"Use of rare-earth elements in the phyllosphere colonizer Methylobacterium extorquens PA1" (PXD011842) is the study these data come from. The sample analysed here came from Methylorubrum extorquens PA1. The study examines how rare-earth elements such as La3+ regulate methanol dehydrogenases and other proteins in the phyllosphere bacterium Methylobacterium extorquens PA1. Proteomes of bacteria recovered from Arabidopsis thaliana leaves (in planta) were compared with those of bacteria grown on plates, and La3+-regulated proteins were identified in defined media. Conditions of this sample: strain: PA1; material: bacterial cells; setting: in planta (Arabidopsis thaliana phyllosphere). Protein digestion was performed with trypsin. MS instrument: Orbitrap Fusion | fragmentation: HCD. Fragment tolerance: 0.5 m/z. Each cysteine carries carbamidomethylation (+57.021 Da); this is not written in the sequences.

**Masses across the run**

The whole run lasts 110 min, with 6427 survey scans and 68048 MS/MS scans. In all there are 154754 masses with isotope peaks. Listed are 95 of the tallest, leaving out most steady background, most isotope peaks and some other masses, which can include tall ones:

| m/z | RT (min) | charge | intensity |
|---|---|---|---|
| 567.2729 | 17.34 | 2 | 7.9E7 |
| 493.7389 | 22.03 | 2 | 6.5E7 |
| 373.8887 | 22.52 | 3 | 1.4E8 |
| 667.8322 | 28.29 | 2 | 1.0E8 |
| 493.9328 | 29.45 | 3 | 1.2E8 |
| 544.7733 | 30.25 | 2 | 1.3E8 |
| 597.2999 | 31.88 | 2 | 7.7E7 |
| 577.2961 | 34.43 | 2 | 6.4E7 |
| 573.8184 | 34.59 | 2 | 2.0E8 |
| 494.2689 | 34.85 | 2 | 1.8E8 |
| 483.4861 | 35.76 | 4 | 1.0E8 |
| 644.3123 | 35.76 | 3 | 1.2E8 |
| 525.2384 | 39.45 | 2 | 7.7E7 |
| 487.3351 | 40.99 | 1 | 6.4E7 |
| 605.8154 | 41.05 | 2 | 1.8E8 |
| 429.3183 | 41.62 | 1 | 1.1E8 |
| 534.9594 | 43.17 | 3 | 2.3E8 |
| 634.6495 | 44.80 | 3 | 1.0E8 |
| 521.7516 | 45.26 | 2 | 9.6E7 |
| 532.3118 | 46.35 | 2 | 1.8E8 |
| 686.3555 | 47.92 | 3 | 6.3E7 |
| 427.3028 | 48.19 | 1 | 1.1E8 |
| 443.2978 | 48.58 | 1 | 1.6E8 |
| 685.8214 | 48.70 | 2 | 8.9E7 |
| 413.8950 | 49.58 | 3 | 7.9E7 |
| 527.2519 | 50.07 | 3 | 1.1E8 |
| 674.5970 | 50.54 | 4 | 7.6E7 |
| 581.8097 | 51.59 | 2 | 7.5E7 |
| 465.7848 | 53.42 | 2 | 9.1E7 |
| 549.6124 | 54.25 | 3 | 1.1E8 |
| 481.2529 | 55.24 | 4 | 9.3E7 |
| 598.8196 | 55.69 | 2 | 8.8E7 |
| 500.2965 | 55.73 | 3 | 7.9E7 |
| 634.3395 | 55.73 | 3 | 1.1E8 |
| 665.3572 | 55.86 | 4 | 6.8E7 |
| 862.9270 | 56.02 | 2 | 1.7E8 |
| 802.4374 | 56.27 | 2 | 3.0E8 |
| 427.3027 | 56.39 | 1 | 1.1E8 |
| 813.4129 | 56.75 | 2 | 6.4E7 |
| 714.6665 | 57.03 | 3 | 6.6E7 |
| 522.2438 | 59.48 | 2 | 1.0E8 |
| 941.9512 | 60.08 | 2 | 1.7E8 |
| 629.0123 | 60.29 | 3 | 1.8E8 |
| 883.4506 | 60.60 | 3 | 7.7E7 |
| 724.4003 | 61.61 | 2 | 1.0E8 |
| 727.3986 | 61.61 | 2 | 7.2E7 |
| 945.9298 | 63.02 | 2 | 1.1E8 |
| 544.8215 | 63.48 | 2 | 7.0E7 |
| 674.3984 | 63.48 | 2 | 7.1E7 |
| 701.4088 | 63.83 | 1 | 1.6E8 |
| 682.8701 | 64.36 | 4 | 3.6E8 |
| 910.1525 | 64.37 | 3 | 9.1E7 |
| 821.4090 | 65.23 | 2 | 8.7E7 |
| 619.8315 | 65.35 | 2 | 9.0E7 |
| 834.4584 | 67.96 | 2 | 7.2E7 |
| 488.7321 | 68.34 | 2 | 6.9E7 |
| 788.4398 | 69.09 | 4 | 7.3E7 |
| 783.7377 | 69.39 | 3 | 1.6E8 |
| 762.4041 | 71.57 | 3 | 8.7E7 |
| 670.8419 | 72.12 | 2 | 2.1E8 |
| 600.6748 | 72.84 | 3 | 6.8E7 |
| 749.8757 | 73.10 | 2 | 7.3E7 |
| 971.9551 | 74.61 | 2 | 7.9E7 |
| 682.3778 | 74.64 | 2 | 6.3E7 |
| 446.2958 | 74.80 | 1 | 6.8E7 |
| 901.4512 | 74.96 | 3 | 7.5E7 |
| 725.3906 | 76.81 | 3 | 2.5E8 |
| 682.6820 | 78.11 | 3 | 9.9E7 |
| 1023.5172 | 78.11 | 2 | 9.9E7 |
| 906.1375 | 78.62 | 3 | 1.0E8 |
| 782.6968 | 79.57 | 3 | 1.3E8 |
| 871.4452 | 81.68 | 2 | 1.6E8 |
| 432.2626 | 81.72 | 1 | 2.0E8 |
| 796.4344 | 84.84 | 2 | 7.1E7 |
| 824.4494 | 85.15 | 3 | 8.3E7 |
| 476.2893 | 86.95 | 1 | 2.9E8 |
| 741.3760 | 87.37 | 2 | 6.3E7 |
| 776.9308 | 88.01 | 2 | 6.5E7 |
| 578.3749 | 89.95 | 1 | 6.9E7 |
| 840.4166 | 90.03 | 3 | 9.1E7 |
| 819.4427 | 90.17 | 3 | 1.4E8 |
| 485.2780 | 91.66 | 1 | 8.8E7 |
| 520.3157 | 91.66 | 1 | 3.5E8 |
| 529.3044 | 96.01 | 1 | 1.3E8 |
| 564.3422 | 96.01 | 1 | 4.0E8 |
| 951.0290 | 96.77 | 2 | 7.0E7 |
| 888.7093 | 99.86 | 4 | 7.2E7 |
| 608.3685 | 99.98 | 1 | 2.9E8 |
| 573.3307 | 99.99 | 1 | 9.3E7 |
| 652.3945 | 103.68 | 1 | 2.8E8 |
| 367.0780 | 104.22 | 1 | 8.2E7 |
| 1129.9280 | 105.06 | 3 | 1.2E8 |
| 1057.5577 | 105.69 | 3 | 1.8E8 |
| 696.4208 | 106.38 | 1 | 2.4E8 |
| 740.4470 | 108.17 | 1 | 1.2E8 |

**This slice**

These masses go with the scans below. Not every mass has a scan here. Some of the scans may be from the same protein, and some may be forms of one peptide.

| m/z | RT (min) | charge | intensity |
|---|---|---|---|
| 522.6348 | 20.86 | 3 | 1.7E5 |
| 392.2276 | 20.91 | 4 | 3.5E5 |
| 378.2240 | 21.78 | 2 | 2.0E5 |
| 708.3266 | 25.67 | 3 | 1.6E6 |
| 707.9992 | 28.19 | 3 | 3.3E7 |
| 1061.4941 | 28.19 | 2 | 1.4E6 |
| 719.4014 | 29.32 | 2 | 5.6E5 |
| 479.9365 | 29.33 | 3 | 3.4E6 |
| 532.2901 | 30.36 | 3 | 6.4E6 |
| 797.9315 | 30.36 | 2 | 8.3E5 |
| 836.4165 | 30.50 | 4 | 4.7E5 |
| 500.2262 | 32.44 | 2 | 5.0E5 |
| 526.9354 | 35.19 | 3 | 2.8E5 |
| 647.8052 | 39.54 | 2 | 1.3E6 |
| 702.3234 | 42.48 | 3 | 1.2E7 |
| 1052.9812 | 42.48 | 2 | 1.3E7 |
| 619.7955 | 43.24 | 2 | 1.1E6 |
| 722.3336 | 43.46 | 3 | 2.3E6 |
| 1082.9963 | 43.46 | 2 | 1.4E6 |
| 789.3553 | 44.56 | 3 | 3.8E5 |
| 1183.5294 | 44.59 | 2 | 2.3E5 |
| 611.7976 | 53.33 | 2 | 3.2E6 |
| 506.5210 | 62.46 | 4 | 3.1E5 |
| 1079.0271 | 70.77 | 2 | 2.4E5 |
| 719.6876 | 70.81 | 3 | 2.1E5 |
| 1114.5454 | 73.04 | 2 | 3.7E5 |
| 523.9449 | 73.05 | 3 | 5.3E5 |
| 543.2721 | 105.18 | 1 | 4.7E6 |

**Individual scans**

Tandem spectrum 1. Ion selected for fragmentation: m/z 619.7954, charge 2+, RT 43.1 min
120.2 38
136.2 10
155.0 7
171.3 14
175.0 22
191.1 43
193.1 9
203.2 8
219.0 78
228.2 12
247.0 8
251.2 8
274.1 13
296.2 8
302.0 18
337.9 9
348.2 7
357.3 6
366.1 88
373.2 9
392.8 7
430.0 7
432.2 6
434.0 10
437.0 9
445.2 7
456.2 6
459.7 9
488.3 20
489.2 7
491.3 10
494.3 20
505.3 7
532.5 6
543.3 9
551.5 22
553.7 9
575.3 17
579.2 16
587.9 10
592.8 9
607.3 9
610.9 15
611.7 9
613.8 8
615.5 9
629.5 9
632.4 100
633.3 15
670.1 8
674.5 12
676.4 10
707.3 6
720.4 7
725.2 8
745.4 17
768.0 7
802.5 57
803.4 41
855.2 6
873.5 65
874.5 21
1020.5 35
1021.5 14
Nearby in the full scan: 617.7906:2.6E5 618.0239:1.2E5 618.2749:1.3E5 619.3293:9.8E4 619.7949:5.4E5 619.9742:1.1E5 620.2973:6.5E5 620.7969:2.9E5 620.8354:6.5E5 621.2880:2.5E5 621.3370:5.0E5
Peak assignments:
ion	m/z
y1 +R	175.0
y4 +PTD	488.3
y5 +S	575.3
y6 +G	632.4
y7 +I	745.4
y8 +G	802.5
y9 +A	873.5
y10 +F	1020.5
b2 +M[+15.9949]A	219.0
b3 +F	366.1
b5 +AG	494.3
b6 +I	607.3
y8-H2O++	392.8
b3-H2O	348.2
a2	191.1
y3-H2O or y7++	373.2
precursor-H2O++	610.9
y4 M+1	489.2
y6 M+1	633.3
y9 M+1	874.5
y10 M+1	1021.5
First choice: M[+15.9949]AFAGIGSPTDR
Estimated probability: 99%
From: C-type cytochrome (KEC54_01455, A0AAX3WI59, Methylorubrum extorquens)

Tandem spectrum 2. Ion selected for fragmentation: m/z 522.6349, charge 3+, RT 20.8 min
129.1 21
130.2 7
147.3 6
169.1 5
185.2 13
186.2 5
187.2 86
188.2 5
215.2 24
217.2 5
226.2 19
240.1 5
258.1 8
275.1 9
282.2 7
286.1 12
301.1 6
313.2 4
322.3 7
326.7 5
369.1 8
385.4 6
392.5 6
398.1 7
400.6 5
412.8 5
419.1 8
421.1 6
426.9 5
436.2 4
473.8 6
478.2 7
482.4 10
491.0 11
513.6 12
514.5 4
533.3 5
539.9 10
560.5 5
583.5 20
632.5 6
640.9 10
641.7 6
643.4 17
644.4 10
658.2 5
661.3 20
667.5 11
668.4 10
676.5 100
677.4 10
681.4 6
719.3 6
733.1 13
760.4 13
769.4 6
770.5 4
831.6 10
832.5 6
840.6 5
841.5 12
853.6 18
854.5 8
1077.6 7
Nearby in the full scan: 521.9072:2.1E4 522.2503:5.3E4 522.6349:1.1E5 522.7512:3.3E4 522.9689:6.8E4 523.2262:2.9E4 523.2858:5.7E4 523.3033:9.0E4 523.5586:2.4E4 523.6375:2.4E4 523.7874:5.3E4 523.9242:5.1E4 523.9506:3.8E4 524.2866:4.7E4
Peak assignments:
ion	m/z
y1 +K	147.3
y2 +K	275.1
y6	643.4
y8 +PL	853.6
y10++ +PK	539.9
y11++ +S	583.5
y12++ +D	640.9
y13++ +A	676.5
y14++ +L	733.1
b2 +TL	215.2
b3 +A	286.1
y1-H2O	129.1
y9-H2O++	482.4
y13-H2O++	667.5
a2	187.2
y8 M+1	854.5
First choice: TLADSPKPLPAAEKK
Estimated probability: 99%
From: C-type cytochrome (KEC54_01455, A0AAX3WI59, Methylorubrum extorquens)

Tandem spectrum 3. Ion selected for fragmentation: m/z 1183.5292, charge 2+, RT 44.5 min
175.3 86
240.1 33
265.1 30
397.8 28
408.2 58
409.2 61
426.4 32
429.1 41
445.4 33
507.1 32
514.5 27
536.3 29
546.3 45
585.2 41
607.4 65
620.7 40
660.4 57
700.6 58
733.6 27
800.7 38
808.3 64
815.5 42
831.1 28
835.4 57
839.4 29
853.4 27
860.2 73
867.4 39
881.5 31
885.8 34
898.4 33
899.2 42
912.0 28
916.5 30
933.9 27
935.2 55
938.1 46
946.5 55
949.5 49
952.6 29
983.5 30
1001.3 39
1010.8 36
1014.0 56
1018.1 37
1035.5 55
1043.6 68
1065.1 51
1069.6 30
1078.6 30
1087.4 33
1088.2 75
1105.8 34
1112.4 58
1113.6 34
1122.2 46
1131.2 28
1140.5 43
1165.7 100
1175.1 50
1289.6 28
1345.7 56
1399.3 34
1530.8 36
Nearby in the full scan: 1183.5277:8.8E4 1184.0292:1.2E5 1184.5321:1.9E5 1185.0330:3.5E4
Peak assignments:
ion	m/z
y4	408.2
y5 +Q	536.3
y6 +A	607.4
y18++	946.5
b6	660.4
b12	1345.7
b14 +NA	1530.8
b21++	1131.2
y12-NH3	1289.6
b5-H2O	585.2
b10-NH3	1043.6
b20-H2O++	1078.6
First choice: [-17.0265]-QAYEQGVETARENANDAQKSSS
Estimated probability: 99%
From: Granule-associated protein (gap, A0A1S1P557, Methylorubrum extorquens)

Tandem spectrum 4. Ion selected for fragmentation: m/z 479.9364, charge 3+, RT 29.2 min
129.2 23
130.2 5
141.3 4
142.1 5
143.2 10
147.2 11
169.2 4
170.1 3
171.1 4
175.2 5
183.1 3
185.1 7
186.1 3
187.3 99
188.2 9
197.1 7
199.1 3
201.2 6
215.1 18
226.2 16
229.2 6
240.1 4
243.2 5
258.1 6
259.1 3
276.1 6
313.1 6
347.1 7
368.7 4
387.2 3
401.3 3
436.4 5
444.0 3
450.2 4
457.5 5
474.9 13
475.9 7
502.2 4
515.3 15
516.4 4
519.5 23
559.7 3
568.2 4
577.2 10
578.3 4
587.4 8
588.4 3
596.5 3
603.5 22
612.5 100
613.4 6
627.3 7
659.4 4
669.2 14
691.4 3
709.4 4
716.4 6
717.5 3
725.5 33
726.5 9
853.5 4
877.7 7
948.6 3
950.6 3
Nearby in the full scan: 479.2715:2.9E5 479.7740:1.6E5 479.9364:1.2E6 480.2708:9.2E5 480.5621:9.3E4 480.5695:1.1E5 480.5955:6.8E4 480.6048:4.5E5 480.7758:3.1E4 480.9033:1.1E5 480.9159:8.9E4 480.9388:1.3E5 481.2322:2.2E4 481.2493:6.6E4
Against scan 2, this peptide measures about 128.10 Da lighter. The peaks in common include scan 2's b2 and y1. Shifted by that mass, divided by the ion's charge: scan 2's y6 to 515.3 (y5 here), y8 to 725.5 (y7 here), y11++ to 519.5 (y10++ here), y12++ to 577.2 (y11++ here), y13++ to 612.5 (y12++ here).
Peak assignments:
ion	m/z
y1 +K	147.2
y2 +E	276.1
y3 +A	347.1
y5 +PA	515.3
y7 +PL	725.5
y8 +K	853.5
y9 +P	950.6
y10++ +S	519.5
y11++ +D	577.2
y12++ +A	612.5
y13++ +L	669.2
b2 +TL	215.1
y1-H2O	129.2
y12-H2O++	603.5
b2-H2O	197.1
a2	187.3
y5 M+1	516.4
y7 M+1	726.5
First choice: TLADSPKPLPAAEK
Estimated probability: 99%
From: C-type cytochrome (KEC54_01455, A0AAX3WI59, Methylorubrum extorquens)

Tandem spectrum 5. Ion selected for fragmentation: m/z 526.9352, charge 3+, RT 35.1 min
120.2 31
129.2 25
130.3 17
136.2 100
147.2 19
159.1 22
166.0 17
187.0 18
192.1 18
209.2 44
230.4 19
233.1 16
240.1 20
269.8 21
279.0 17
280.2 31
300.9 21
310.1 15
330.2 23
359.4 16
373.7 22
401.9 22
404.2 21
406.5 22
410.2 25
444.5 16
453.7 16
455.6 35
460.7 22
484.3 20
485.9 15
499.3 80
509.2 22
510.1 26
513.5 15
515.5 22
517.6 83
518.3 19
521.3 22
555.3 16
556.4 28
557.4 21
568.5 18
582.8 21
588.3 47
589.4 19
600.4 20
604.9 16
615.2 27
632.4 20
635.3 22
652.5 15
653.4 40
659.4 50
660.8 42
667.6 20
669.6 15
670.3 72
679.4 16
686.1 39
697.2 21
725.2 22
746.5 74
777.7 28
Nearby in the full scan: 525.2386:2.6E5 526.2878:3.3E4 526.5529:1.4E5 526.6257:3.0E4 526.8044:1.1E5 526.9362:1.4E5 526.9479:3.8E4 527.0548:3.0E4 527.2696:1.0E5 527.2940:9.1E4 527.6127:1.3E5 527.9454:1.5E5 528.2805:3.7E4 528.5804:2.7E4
Peak assignments:
ion	m/z
y1 +K	147.2
y6	659.4
y7 +S	746.5
y7++	373.7
y8++ +Y	455.6
y13++	686.1
b2 +AH	209.2
b3 +A	280.2
b6 +AGF	555.3
b7 +D	670.3
b9++ +YS	460.7
b13++	652.5
y5 or b12++	588.3
precursor-H2O+++	521.3
immonium F	120.2
immonium Y	136.2
First choice: AHAAGFDYSAALKEK
Estimated probability: 99%
From: C-type cytochrome (KEC54_01455, A0AAX3WI59, Methylorubrum extorquens)

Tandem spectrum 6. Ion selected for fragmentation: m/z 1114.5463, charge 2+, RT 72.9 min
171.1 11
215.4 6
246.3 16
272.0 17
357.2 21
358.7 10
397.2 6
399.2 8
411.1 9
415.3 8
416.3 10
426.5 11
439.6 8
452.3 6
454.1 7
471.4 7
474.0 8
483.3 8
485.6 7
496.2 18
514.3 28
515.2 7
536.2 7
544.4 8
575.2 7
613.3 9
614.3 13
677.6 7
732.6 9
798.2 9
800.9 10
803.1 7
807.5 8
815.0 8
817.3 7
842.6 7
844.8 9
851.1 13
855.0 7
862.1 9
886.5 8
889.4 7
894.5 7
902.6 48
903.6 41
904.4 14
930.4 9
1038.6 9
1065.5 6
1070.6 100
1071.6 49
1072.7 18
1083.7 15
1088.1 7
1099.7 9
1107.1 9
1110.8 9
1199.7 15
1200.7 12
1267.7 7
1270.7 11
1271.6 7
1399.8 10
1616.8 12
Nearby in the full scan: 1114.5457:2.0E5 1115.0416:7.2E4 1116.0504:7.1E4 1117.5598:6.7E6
Peak assignments:
ion	m/z
y2 +RA	246.3
y6	677.6
y9 +PGA	902.6
y11 +PA	1070.6
y12 +E	1199.7
y13 +A	1270.7
y14 +E	1399.8
b5	514.3
b6 +V	613.3
b5-H2O	496.2
a4	357.2
b5 M+1	515.2
y11 M+1	1071.6
y12 M+1	1200.7
y13 M+1	1271.6
First choice: VDGIEVSEEAEPAPGAGFNIRA
Estimated probability: 99%
From: acylphosphatase (acyP, A0A2N9APY7, Methylorubrum extorquens)

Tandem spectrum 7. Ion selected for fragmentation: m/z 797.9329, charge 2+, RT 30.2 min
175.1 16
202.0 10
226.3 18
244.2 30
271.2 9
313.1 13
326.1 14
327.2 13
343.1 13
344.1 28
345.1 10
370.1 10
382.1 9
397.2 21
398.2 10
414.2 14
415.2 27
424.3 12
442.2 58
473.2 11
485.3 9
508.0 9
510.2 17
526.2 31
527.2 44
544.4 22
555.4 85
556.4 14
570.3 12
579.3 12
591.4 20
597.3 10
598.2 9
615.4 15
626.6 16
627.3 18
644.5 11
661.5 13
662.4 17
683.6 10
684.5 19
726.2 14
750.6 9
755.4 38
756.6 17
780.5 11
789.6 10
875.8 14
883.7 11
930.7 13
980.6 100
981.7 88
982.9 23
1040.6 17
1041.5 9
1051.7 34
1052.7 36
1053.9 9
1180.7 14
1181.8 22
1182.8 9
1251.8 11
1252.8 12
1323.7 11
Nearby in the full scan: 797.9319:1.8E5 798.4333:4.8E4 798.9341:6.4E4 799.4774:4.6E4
Peak assignments:
ion	m/z
y1 +R	175.1
y5	555.4
y6 +E	684.5
y7 +A	755.4
y8 +K	883.7
y8++	442.2
y9 +P	980.6
y10 +A	1051.7
y11 +E	1180.7
y12 +A	1251.8
y12++	626.6
b3 +SGG	202.0
b5 +AA	344.1
b6 +A	415.2
b7 +E	544.4
b8 +A	615.4
b12	1040.6
b5-H2O	326.1
b6-H2O	397.2
b7-H2O	526.2
b8-H2O	597.3
y5 M+1	556.4
b12 M+1	1041.5
First choice: SGGAAAEAPKAEPIAVR
Estimated probability: 99%
From: C-type cytochrome (KEC54_01455, A0AAX3WI59, Methylorubrum extorquens)

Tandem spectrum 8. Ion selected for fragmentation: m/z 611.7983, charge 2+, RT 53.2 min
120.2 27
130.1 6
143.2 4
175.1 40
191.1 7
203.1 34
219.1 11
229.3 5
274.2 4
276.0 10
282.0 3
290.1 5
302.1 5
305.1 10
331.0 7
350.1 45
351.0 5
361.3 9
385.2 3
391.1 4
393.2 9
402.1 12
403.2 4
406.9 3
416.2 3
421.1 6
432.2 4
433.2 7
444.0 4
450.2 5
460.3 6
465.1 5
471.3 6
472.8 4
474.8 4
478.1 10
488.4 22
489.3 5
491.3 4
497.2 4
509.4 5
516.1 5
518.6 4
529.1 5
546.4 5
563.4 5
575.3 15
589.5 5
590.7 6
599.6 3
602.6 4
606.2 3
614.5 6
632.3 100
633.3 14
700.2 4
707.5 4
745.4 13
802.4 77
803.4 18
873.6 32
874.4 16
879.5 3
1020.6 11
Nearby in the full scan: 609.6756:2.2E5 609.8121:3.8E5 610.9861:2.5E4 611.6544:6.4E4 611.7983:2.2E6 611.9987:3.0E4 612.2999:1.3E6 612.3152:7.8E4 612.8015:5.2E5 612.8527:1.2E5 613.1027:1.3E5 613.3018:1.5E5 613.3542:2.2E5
Against scan 1, this peptide measures about 15.99 Da lighter. Shared peaks include that scan's y4, y5, y6, y7, y8, y9 and y10. Shifted by that mass: that scan's b2 to 203.1, b3 to 350.1, b5 to 478.1.
Peak assignments:
ion	m/z
y2 +DR	290.1
y3 +T	391.1
y4 +P	488.4
y5 +S	575.3
y6 +G	632.3
y7 +I	745.4
y8 +G	802.4
y8++	402.1
y9 +A	873.6
y10 +F	1020.6
y11++ +A	546.4
b2 +MA	203.1
b3 +F	350.1
b4 +A	421.1
b5 +G	478.1
y4-NH3	471.3
b5-H2O	460.3
a4	393.2
a5	450.2
a6	563.4
a2 or y1	175.1
immonium F	120.2
b3 M+1	351.0
y4 M+1	489.3
y6 M+1	633.3
y8 M+1	803.4
y9 M+1	874.4
First choice: MAFAGIGSPTDR
Estimated probability: 99%
From: C-type cytochrome (KEC54_01455, A0AAX3WI59, Methylorubrum extorquens)

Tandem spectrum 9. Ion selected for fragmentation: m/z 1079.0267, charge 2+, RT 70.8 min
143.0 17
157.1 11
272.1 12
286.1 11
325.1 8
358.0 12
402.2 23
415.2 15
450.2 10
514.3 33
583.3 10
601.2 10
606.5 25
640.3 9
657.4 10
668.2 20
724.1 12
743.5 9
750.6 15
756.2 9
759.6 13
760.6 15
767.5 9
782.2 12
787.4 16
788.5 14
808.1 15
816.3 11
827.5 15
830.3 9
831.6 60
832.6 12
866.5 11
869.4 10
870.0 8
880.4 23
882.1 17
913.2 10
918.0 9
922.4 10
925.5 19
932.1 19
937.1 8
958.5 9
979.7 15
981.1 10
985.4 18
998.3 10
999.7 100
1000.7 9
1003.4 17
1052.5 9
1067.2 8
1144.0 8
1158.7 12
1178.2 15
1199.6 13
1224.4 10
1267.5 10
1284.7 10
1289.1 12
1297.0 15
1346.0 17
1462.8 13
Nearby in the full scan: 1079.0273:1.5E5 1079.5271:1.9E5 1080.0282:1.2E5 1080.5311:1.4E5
Against scan 6, this peptide measures about 71.04 Da lighter. The peaks in common include that scan's b5. Shifted by that mass: that scan's y6 to 606.5 (y5 here), y9 to 831.6 (y8 here), y11 to 999.7 (y10 here), y13 to 1199.6 (y12 here).
Peak assignments:
ion	m/z
y3 +NIR	402.2
y5 +GF	606.5
y8 +PGA	831.6
y10 +PA	999.7
y12 +AE	1199.6
b3 +VDG	272.1
b5 +IE	514.3
b9	958.5
b11 +AE	1158.7
y1-H2O	157.1
b15-H2O	1462.8
y8 M+1	832.6
y10 M+1	1000.7
First choice: VDGIEVSEEAEPAPGAGFNIR
Estimated probability: 90%
From: acylphosphatase (acyP, A0A2N9APY7, Methylorubrum extorquens)

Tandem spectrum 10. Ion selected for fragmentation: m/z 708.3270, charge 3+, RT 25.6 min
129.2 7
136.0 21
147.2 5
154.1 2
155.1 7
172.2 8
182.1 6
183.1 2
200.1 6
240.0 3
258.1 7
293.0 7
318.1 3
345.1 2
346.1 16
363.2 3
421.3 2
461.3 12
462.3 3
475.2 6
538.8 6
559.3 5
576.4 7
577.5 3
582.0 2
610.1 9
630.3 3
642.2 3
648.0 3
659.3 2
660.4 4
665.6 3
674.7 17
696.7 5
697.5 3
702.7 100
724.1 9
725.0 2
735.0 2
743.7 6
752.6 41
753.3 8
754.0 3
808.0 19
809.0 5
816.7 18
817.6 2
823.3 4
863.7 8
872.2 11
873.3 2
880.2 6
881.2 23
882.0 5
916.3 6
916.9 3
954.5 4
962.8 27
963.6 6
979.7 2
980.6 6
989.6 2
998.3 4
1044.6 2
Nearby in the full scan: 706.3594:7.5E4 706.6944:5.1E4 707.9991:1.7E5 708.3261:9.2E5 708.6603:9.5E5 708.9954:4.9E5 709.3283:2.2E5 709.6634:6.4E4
Peak assignments:
ion	m/z
y1 +K	147.2
y4 +DAQ	461.3
y5 +N[+0.9840]	576.4
y11++	610.1
y12++ +E	674.7
y13++ +V	724.1
y14++ +G	752.6
y15++ +Q	816.7
y16++ +E	881.2
y17++ +Y	962.8
b2 +QA	200.1
b3 +Y	363.2
y6-NH3	630.3
b4-NH3	475.2
b6-H2O	659.3
a2	172.2
y3 or b3-NH3	346.1
y16-H2O++ or y8-H2O	872.2
precursor-H2O+++	702.7
immonium Y	136.0
y4 M+1	462.3
y5 M+1	577.5
First choice: QAYEQGVETARENAN[+0.9840]DAQK
Estimated probability: 75%
Alternative assignments: QAYEQGVETARENANDAQ[+0.9840]K, 20%
From: Granule-associated protein (gap, A0A1S1P557, Methylorubrum extorquens)

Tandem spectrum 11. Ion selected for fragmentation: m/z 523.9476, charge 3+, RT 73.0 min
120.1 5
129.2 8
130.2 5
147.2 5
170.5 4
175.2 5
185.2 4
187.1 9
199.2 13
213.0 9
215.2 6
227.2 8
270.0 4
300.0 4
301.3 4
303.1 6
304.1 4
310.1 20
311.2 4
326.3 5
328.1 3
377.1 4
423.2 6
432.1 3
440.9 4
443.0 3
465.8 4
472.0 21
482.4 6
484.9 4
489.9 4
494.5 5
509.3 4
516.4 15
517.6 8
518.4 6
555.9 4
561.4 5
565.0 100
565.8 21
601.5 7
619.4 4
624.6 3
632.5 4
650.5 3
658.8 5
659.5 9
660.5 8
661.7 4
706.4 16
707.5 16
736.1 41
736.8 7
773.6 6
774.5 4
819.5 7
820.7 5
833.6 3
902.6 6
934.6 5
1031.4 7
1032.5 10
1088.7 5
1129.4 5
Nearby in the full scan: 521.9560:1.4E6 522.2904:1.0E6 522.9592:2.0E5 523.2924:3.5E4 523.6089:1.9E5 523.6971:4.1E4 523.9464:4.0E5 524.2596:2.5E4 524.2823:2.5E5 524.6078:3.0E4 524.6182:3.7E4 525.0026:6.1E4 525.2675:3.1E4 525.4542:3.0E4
Peak assignments:
ion	m/z
y1 +K	147.2
y3 +RE	432.1
y6 +IVE	773.6
y7 +E	902.6
y8 +W	1088.7
y9++ +L	601.5
y10++ +D	658.8
y11++ +P	707.5
y11+++	472.0
y12++ +G	736.1
b5	482.4
a2 or y1-H2O	129.2
First choice: VGPDLWEIVEREK
Estimated probability: 99%
From: C-type cytochrome (KEC54_01455, A0AAX3WI59, Methylorubrum extorquens)

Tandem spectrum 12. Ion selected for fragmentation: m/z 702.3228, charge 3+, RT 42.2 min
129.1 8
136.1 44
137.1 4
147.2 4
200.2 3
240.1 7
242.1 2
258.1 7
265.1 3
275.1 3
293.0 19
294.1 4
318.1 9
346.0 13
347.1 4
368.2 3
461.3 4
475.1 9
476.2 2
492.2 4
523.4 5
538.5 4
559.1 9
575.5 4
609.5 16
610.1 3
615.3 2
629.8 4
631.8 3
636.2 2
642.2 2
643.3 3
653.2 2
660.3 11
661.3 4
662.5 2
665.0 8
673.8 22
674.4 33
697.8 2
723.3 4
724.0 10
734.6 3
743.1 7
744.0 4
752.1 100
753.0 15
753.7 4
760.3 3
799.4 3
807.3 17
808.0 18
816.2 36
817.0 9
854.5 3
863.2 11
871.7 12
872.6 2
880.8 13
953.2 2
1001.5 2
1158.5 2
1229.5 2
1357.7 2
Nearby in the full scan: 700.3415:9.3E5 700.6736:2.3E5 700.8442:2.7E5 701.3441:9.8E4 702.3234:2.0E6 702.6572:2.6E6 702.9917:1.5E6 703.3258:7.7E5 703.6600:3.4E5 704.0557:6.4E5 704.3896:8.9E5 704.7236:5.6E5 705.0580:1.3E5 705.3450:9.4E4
Relative to scan 3, the neutral mass is about 261.10 Da lighter. Recurring here: scan 3's b6. Shifted by that mass, divided by the ion's charge: that scan's y5 to 275.1 (y2 here), y18++ to 816.2 (y15++ here).
Peak assignments:
ion	m/z
y2 +QK	275.1
y4 +DA	461.3
y7 +NAN	760.3
y9++ +RE	523.4
y10++ +A	559.1
y11++ +T	609.5
y13++ +VE	723.3
y14++ +G	752.1
y15++ +Q	816.2
b4	475.1
b6 +QG	660.3
y2-NH3	258.1
b6-H2O	642.2
a3	318.1
y3 or b3	346.0
y12++ or b12++	673.8
y15-NH3++ or y15-H2O++	807.3
y16++ or b16++	880.8
immonium Y	136.1
b4 M+1	476.2
b6 M+1	661.3
First choice: [-17.0265]-QAYEQGVETARENANDAQK
Estimated probability: 99%
From: Granule-associated protein (gap, A0A1S1P557, Methylorubrum extorquens)

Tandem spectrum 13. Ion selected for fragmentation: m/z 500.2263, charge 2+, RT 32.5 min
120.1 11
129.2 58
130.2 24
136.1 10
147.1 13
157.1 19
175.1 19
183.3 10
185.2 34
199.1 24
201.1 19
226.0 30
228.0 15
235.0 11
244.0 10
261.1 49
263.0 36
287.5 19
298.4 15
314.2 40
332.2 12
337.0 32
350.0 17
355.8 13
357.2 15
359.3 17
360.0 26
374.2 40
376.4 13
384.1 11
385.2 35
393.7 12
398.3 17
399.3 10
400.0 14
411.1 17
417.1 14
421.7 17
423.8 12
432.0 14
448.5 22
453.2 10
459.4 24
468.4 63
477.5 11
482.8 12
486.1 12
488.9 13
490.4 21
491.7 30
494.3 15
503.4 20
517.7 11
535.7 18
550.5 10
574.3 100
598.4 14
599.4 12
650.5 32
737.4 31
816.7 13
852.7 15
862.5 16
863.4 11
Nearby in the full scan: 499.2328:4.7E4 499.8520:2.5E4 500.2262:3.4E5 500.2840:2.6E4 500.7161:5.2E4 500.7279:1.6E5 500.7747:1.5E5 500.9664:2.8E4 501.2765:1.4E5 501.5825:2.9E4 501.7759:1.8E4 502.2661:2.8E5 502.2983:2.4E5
Peak assignments:
ion	m/z
y1 +K	147.1
y2 +N	261.1
y3 +L	374.2
y4 +E	503.4
y5 +F	650.5
y6 +S	737.4
b2 +M[+15.9949]D	263.0
b3 +S	350.0
y3-NH3	357.2
b3-H2O	332.2
a2	235.0
immonium F	120.1
First choice: M[+15.9949]DSFELNK
Estimated probability: 99%
From: C-type cytochrome (KEC54_01455, A0AAX3WI59, Methylorubrum extorquens)

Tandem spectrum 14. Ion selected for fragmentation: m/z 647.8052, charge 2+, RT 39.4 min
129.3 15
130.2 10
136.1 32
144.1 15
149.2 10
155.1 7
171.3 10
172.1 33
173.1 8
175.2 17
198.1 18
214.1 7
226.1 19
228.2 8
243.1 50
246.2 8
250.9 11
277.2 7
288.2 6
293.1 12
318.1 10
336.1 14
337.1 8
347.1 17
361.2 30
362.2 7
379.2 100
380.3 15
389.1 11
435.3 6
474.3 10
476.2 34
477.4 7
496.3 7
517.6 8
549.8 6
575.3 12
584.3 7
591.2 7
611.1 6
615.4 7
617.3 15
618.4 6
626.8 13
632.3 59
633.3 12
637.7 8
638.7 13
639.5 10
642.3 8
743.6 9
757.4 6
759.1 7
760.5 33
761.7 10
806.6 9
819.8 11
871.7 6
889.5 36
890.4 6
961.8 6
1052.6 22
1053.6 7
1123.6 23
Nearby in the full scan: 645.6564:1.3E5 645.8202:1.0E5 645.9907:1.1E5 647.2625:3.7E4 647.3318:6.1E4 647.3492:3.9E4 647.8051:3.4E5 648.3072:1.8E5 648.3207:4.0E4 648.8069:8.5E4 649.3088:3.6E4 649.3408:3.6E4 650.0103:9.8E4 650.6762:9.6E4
Peak assignments:
ion	m/z
y1 +R	175.2
y2 +A	246.2
y3 +T	347.1
y4 +E	476.2
y5 +V	575.3
y5++	288.2
y6 +G	632.3
y7 +Q	760.5
y8 +E	889.5
y9 +Y	1052.6
y10 +A	1123.6
b1 +[+43.0058]-Q	172.1
b2 +A	243.1
y2-H2O	228.2
y6-NH3	615.4
b2-NH3	226.1
b3-NH3	389.1
a1	144.1
precursor-H2O++	638.7
immonium Y	136.1
y6 M+1	633.3
y7 M+1	761.7
y8 M+1	890.4
y9 M+1	1053.6
First choice: [+43.0058]-QAYEQGVETAR
Estimated probability: 85%
Alternative assignments: another sequence or form, 15%
From: Granule-associated protein (gap, A0A1S1P557, Methylorubrum extorquens)

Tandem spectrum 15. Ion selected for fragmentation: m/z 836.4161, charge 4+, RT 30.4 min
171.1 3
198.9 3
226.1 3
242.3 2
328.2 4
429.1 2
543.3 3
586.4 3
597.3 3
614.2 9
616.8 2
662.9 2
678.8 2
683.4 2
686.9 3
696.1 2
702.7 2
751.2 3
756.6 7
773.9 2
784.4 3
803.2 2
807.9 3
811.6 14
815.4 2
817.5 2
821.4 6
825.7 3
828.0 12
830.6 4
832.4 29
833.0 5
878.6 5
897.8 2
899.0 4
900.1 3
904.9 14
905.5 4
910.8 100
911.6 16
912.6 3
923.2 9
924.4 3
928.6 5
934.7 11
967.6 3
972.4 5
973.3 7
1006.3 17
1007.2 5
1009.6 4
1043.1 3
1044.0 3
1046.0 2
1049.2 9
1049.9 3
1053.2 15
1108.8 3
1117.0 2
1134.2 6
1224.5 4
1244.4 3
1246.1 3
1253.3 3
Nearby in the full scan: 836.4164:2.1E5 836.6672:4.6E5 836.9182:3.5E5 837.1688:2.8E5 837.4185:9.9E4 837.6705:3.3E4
Peak assignments:
ion	m/z
y17++	923.2
y26+++	910.8
y29+++ +TNA	1006.3
y30+++ +E	1049.2
b2 +TP	198.9
b3 +E	328.2
b4 +T	429.1
b5 +N	543.3
b6 +A	614.2
b25++	1246.1
a2	171.1
y26-NH3+++ or y26-H2O+++	904.9
First choice: TPETNAPQGNTQSGDGKDTARPVPAPQVQPQR
Estimated probability: 90%
From: C-type cytochrome (KEC54_01455, A0AAX3WI59, Methylorubrum extorquens)

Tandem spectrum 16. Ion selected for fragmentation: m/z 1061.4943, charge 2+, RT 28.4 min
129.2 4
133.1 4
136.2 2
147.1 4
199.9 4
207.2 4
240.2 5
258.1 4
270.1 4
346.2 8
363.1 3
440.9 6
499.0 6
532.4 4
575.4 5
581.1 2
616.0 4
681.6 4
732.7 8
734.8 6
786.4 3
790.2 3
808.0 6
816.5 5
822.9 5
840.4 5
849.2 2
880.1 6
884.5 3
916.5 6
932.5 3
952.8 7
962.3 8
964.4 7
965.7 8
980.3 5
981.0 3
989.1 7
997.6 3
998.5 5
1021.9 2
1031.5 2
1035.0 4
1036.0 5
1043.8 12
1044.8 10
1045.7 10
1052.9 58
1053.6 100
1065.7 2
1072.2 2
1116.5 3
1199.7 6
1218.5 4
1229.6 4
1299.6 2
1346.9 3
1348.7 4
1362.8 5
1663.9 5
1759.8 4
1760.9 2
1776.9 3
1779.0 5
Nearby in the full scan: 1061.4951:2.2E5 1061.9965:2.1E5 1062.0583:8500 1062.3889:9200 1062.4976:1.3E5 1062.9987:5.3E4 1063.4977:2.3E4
Peak assignments:
ion	m/z
y1 +K	147.1
y5	575.4
y10	1116.5
y17++	962.3
y18++ +A	997.6
b2 +QA	199.9
b3 +Y	363.1
b12	1362.8
b16	1776.9
y2-NH3	258.1
y11-H2O	1199.7
y3 or b3-NH3	346.2
precursor-H2O++	1052.9
immonium Y	136.2
First choice: QAYEQGVETARENANDAQK
Estimated probability: 98%
From: Granule-associated protein (gap, A0A1S1P557, Methylorubrum extorquens)

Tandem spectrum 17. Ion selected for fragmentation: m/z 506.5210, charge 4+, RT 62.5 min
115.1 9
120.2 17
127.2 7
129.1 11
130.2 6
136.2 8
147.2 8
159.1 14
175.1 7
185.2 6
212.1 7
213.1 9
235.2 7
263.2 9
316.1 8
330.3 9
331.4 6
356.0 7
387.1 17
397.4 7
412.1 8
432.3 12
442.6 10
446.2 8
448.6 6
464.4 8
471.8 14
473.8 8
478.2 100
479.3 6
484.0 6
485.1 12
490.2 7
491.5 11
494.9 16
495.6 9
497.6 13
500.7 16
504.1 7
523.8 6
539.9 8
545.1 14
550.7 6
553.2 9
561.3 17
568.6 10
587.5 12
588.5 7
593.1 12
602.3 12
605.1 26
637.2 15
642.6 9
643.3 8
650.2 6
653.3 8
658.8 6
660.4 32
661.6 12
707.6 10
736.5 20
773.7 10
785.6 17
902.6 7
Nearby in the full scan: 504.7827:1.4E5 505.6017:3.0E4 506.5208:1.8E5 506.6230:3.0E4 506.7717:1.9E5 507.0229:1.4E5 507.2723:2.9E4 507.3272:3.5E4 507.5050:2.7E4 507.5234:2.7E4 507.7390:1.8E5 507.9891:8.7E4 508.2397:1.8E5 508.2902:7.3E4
Against scan 11, the neutral mass is about 453.23 Da heavier. Recurring here: scan 11's y1, y3, y7 and y10++.
Peak assignments:
ion	m/z
y1 +K	147.2
y3 +RE	432.3
y4 +E	561.3
y5 +V	660.4
y7 +EI	902.6
y10++ +DLW	658.8
y13++ +VGP	785.6
b2 +GG	115.1
b3 +P	212.1
b9++	412.1
y11++ or b8	707.6
immonium W	159.1
y5 M+1	661.6
First choice: GGPNKVGPDLWEIVEREK
Estimated probability: 99%
From: C-type cytochrome (KEC54_01455, A0AAX3WI59, Methylorubrum extorquens)

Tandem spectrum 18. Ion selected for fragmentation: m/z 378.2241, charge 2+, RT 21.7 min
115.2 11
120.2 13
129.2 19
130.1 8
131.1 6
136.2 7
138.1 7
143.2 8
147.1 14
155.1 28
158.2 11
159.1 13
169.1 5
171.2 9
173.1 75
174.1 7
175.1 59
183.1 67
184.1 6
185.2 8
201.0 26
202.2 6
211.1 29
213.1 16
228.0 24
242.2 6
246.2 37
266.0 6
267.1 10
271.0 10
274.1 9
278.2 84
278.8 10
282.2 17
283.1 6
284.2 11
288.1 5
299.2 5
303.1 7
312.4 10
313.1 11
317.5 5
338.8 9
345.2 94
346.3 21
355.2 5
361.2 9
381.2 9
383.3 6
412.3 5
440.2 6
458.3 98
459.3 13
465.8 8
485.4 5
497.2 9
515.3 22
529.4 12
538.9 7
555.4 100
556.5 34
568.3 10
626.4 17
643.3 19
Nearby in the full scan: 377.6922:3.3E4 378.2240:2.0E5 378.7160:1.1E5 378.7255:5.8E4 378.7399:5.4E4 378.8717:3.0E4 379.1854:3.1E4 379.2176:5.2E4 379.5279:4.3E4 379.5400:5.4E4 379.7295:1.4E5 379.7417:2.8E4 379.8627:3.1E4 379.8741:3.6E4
Relative to scan 7, the neutral mass is about 839.42 Da lighter. Recurring here: that scan's y1 and y5. Moved by the same mass: that scan's b12 to 201.0 (b2 here).
Peak assignments:
ion	m/z
y1 +R	175.1
y2 +V	274.1
y3 +A	345.2
y4 +I	458.3
y5 +P	555.4
y5++	278.2
b2 +AE	201.0
y4-H2O	440.2
b2-H2O	183.1
a2	173.1
y4 M+1	459.3
y5 M+1	556.5
First choice: AEPIAVR
Estimated probability: 85%
Alternative assignments: another sequence or form, 15%
From: C-type cytochrome (KEC54_01455, A0AAX3WI59, Methylorubrum extorquens)

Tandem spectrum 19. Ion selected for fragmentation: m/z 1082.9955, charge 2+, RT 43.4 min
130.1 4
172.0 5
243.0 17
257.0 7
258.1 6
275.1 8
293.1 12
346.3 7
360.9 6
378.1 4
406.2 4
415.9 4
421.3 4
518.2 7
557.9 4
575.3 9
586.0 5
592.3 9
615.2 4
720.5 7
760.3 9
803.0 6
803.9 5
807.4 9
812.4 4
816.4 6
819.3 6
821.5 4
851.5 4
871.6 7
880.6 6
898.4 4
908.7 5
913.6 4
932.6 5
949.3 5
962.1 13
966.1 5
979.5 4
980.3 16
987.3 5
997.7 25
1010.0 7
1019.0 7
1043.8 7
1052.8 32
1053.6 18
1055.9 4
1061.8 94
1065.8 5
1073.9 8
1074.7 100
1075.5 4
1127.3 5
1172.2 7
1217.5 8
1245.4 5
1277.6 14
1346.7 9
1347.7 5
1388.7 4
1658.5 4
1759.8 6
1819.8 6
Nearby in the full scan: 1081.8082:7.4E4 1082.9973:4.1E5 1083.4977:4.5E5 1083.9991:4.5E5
Against scan 16, this peptide measures about 43.00 Da heavier. Shared peaks include scan 16's y5, y17++ and y18++. Shifted by that mass: scan 16's b2 to 243.0, b3 to 406.2, b16 to 1819.8.
Peak assignments:
ion	m/z
y2 +QK	275.1
y3 +A	346.3
y5 +ND	575.3
y7 +NA	760.3
y11	1217.5
y12 +E	1346.7
y16	1759.8
y16++	880.6
y17++ +Y	962.1
y18++ +A	997.7
b1 +[+43.0058]-Q	172.0
b2 +A	243.0
b3 +Y	406.2
b7	819.3
b16	1819.8
y1-NH3	130.1
y2-H2O	257.0
b4-NH3	518.2
b12-NH3	1388.7
a3	378.1
precursor-H2O++	1073.9
y12 M+1	1347.7
First choice: [+43.0058]-QAYEQGVETARENANDAQK
Estimated probability: 90%
From: Granule-associated protein (gap, A0A1S1P557, Methylorubrum extorquens)

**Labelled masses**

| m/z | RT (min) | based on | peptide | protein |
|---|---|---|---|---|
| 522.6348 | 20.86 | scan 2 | TLADSPKPLPAAEKK | C-type cytochrome (A0AAX3WI59) |
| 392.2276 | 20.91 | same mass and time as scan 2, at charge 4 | TLADSPKPLPAAEKK | C-type cytochrome (A0AAX3WI59) |
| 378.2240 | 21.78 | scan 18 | AEPIAVR | C-type cytochrome (A0AAX3WI59) |
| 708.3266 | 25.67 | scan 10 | QAYEQGVETARENAN[+0.9840]DAQK (site uncertain) | gap |
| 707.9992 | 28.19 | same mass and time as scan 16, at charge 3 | QAYEQGVETARENANDAQK | gap |
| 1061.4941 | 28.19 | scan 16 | QAYEQGVETARENANDAQK | gap |
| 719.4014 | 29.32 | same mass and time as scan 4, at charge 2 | TLADSPKPLPAAEK | C-type cytochrome (A0AAX3WI59) |
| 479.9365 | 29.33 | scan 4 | TLADSPKPLPAAEK | C-type cytochrome (A0AAX3WI59) |
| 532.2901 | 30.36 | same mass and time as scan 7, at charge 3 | SGGAAAEAPKAEPIAVR | C-type cytochrome (A0AAX3WI59) |
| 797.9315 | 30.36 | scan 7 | SGGAAAEAPKAEPIAVR | C-type cytochrome (A0AAX3WI59) |
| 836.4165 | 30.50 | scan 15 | TPETNAPQGNTQSGDGKDTARPVPAPQVQPQR | C-type cytochrome (A0AAX3WI59) |
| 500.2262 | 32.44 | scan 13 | M[+15.9949]DSFELNK | C-type cytochrome (A0AAX3WI59) |
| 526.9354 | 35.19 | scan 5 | AHAAGFDYSAALKEK | C-type cytochrome (A0AAX3WI59) |
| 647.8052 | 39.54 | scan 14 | [+43.0058]-QAYEQGVETAR | gap |
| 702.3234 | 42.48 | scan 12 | [-17.0265]-QAYEQGVETARENANDAQK | gap |
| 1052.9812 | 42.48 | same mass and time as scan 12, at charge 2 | [-17.0265]-QAYEQGVETARENANDAQK | gap |
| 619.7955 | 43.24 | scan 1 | M[+15.9949]AFAGIGSPTDR | C-type cytochrome (A0AAX3WI59) |
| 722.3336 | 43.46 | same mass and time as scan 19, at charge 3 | [+43.0058]-QAYEQGVETARENANDAQK | gap |
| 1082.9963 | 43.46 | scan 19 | [+43.0058]-QAYEQGVETARENANDAQK | gap |
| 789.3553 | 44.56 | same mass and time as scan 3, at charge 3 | [-17.0265]-QAYEQGVETARENANDAQKSSS | gap |
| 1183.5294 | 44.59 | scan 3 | [-17.0265]-QAYEQGVETARENANDAQKSSS | gap |
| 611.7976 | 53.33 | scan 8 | MAFAGIGSPTDR | C-type cytochrome (A0AAX3WI59) |
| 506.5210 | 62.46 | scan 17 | GGPNKVGPDLWEIVEREK | C-type cytochrome (A0AAX3WI59) |
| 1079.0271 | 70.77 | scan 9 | VDGIEVSEEAEPAPGAGFNIR | acyP |
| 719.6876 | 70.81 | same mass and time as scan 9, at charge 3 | VDGIEVSEEAEPAPGAGFNIR | acyP |
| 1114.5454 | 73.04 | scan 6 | VDGIEVSEEAEPAPGAGFNIRA | acyP |
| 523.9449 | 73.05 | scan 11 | VGPDLWEIVEREK | C-type cytochrome (A0AAX3WI59) |
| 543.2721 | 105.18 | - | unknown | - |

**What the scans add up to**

- Scans 1, 2, 4, 5, 7, 8, 11, 13, 15, 17 and 18: 10 peptides of C-type cytochrome (KEC54_01455, A0AAX3WI59, Methylorubrum extorquens). These scans cover residues 1-8, 50-66, 91-123, 148-159, 168-182 and 230-261 of its 305 residues.
- Scans 3, 10, 12, 14, 16 and 19: 3 peptides of Granule-associated protein (gap, A0A1S1P557, Methylorubrum extorquens). These scans cover residues 137-158 of its 158 residues.
- Scans 6 and 9: 2 peptides of acylphosphatase (acyP, A0A2N9APY7, Methylorubrum extorquens). These scans cover residues 73-94 of its 94 residues.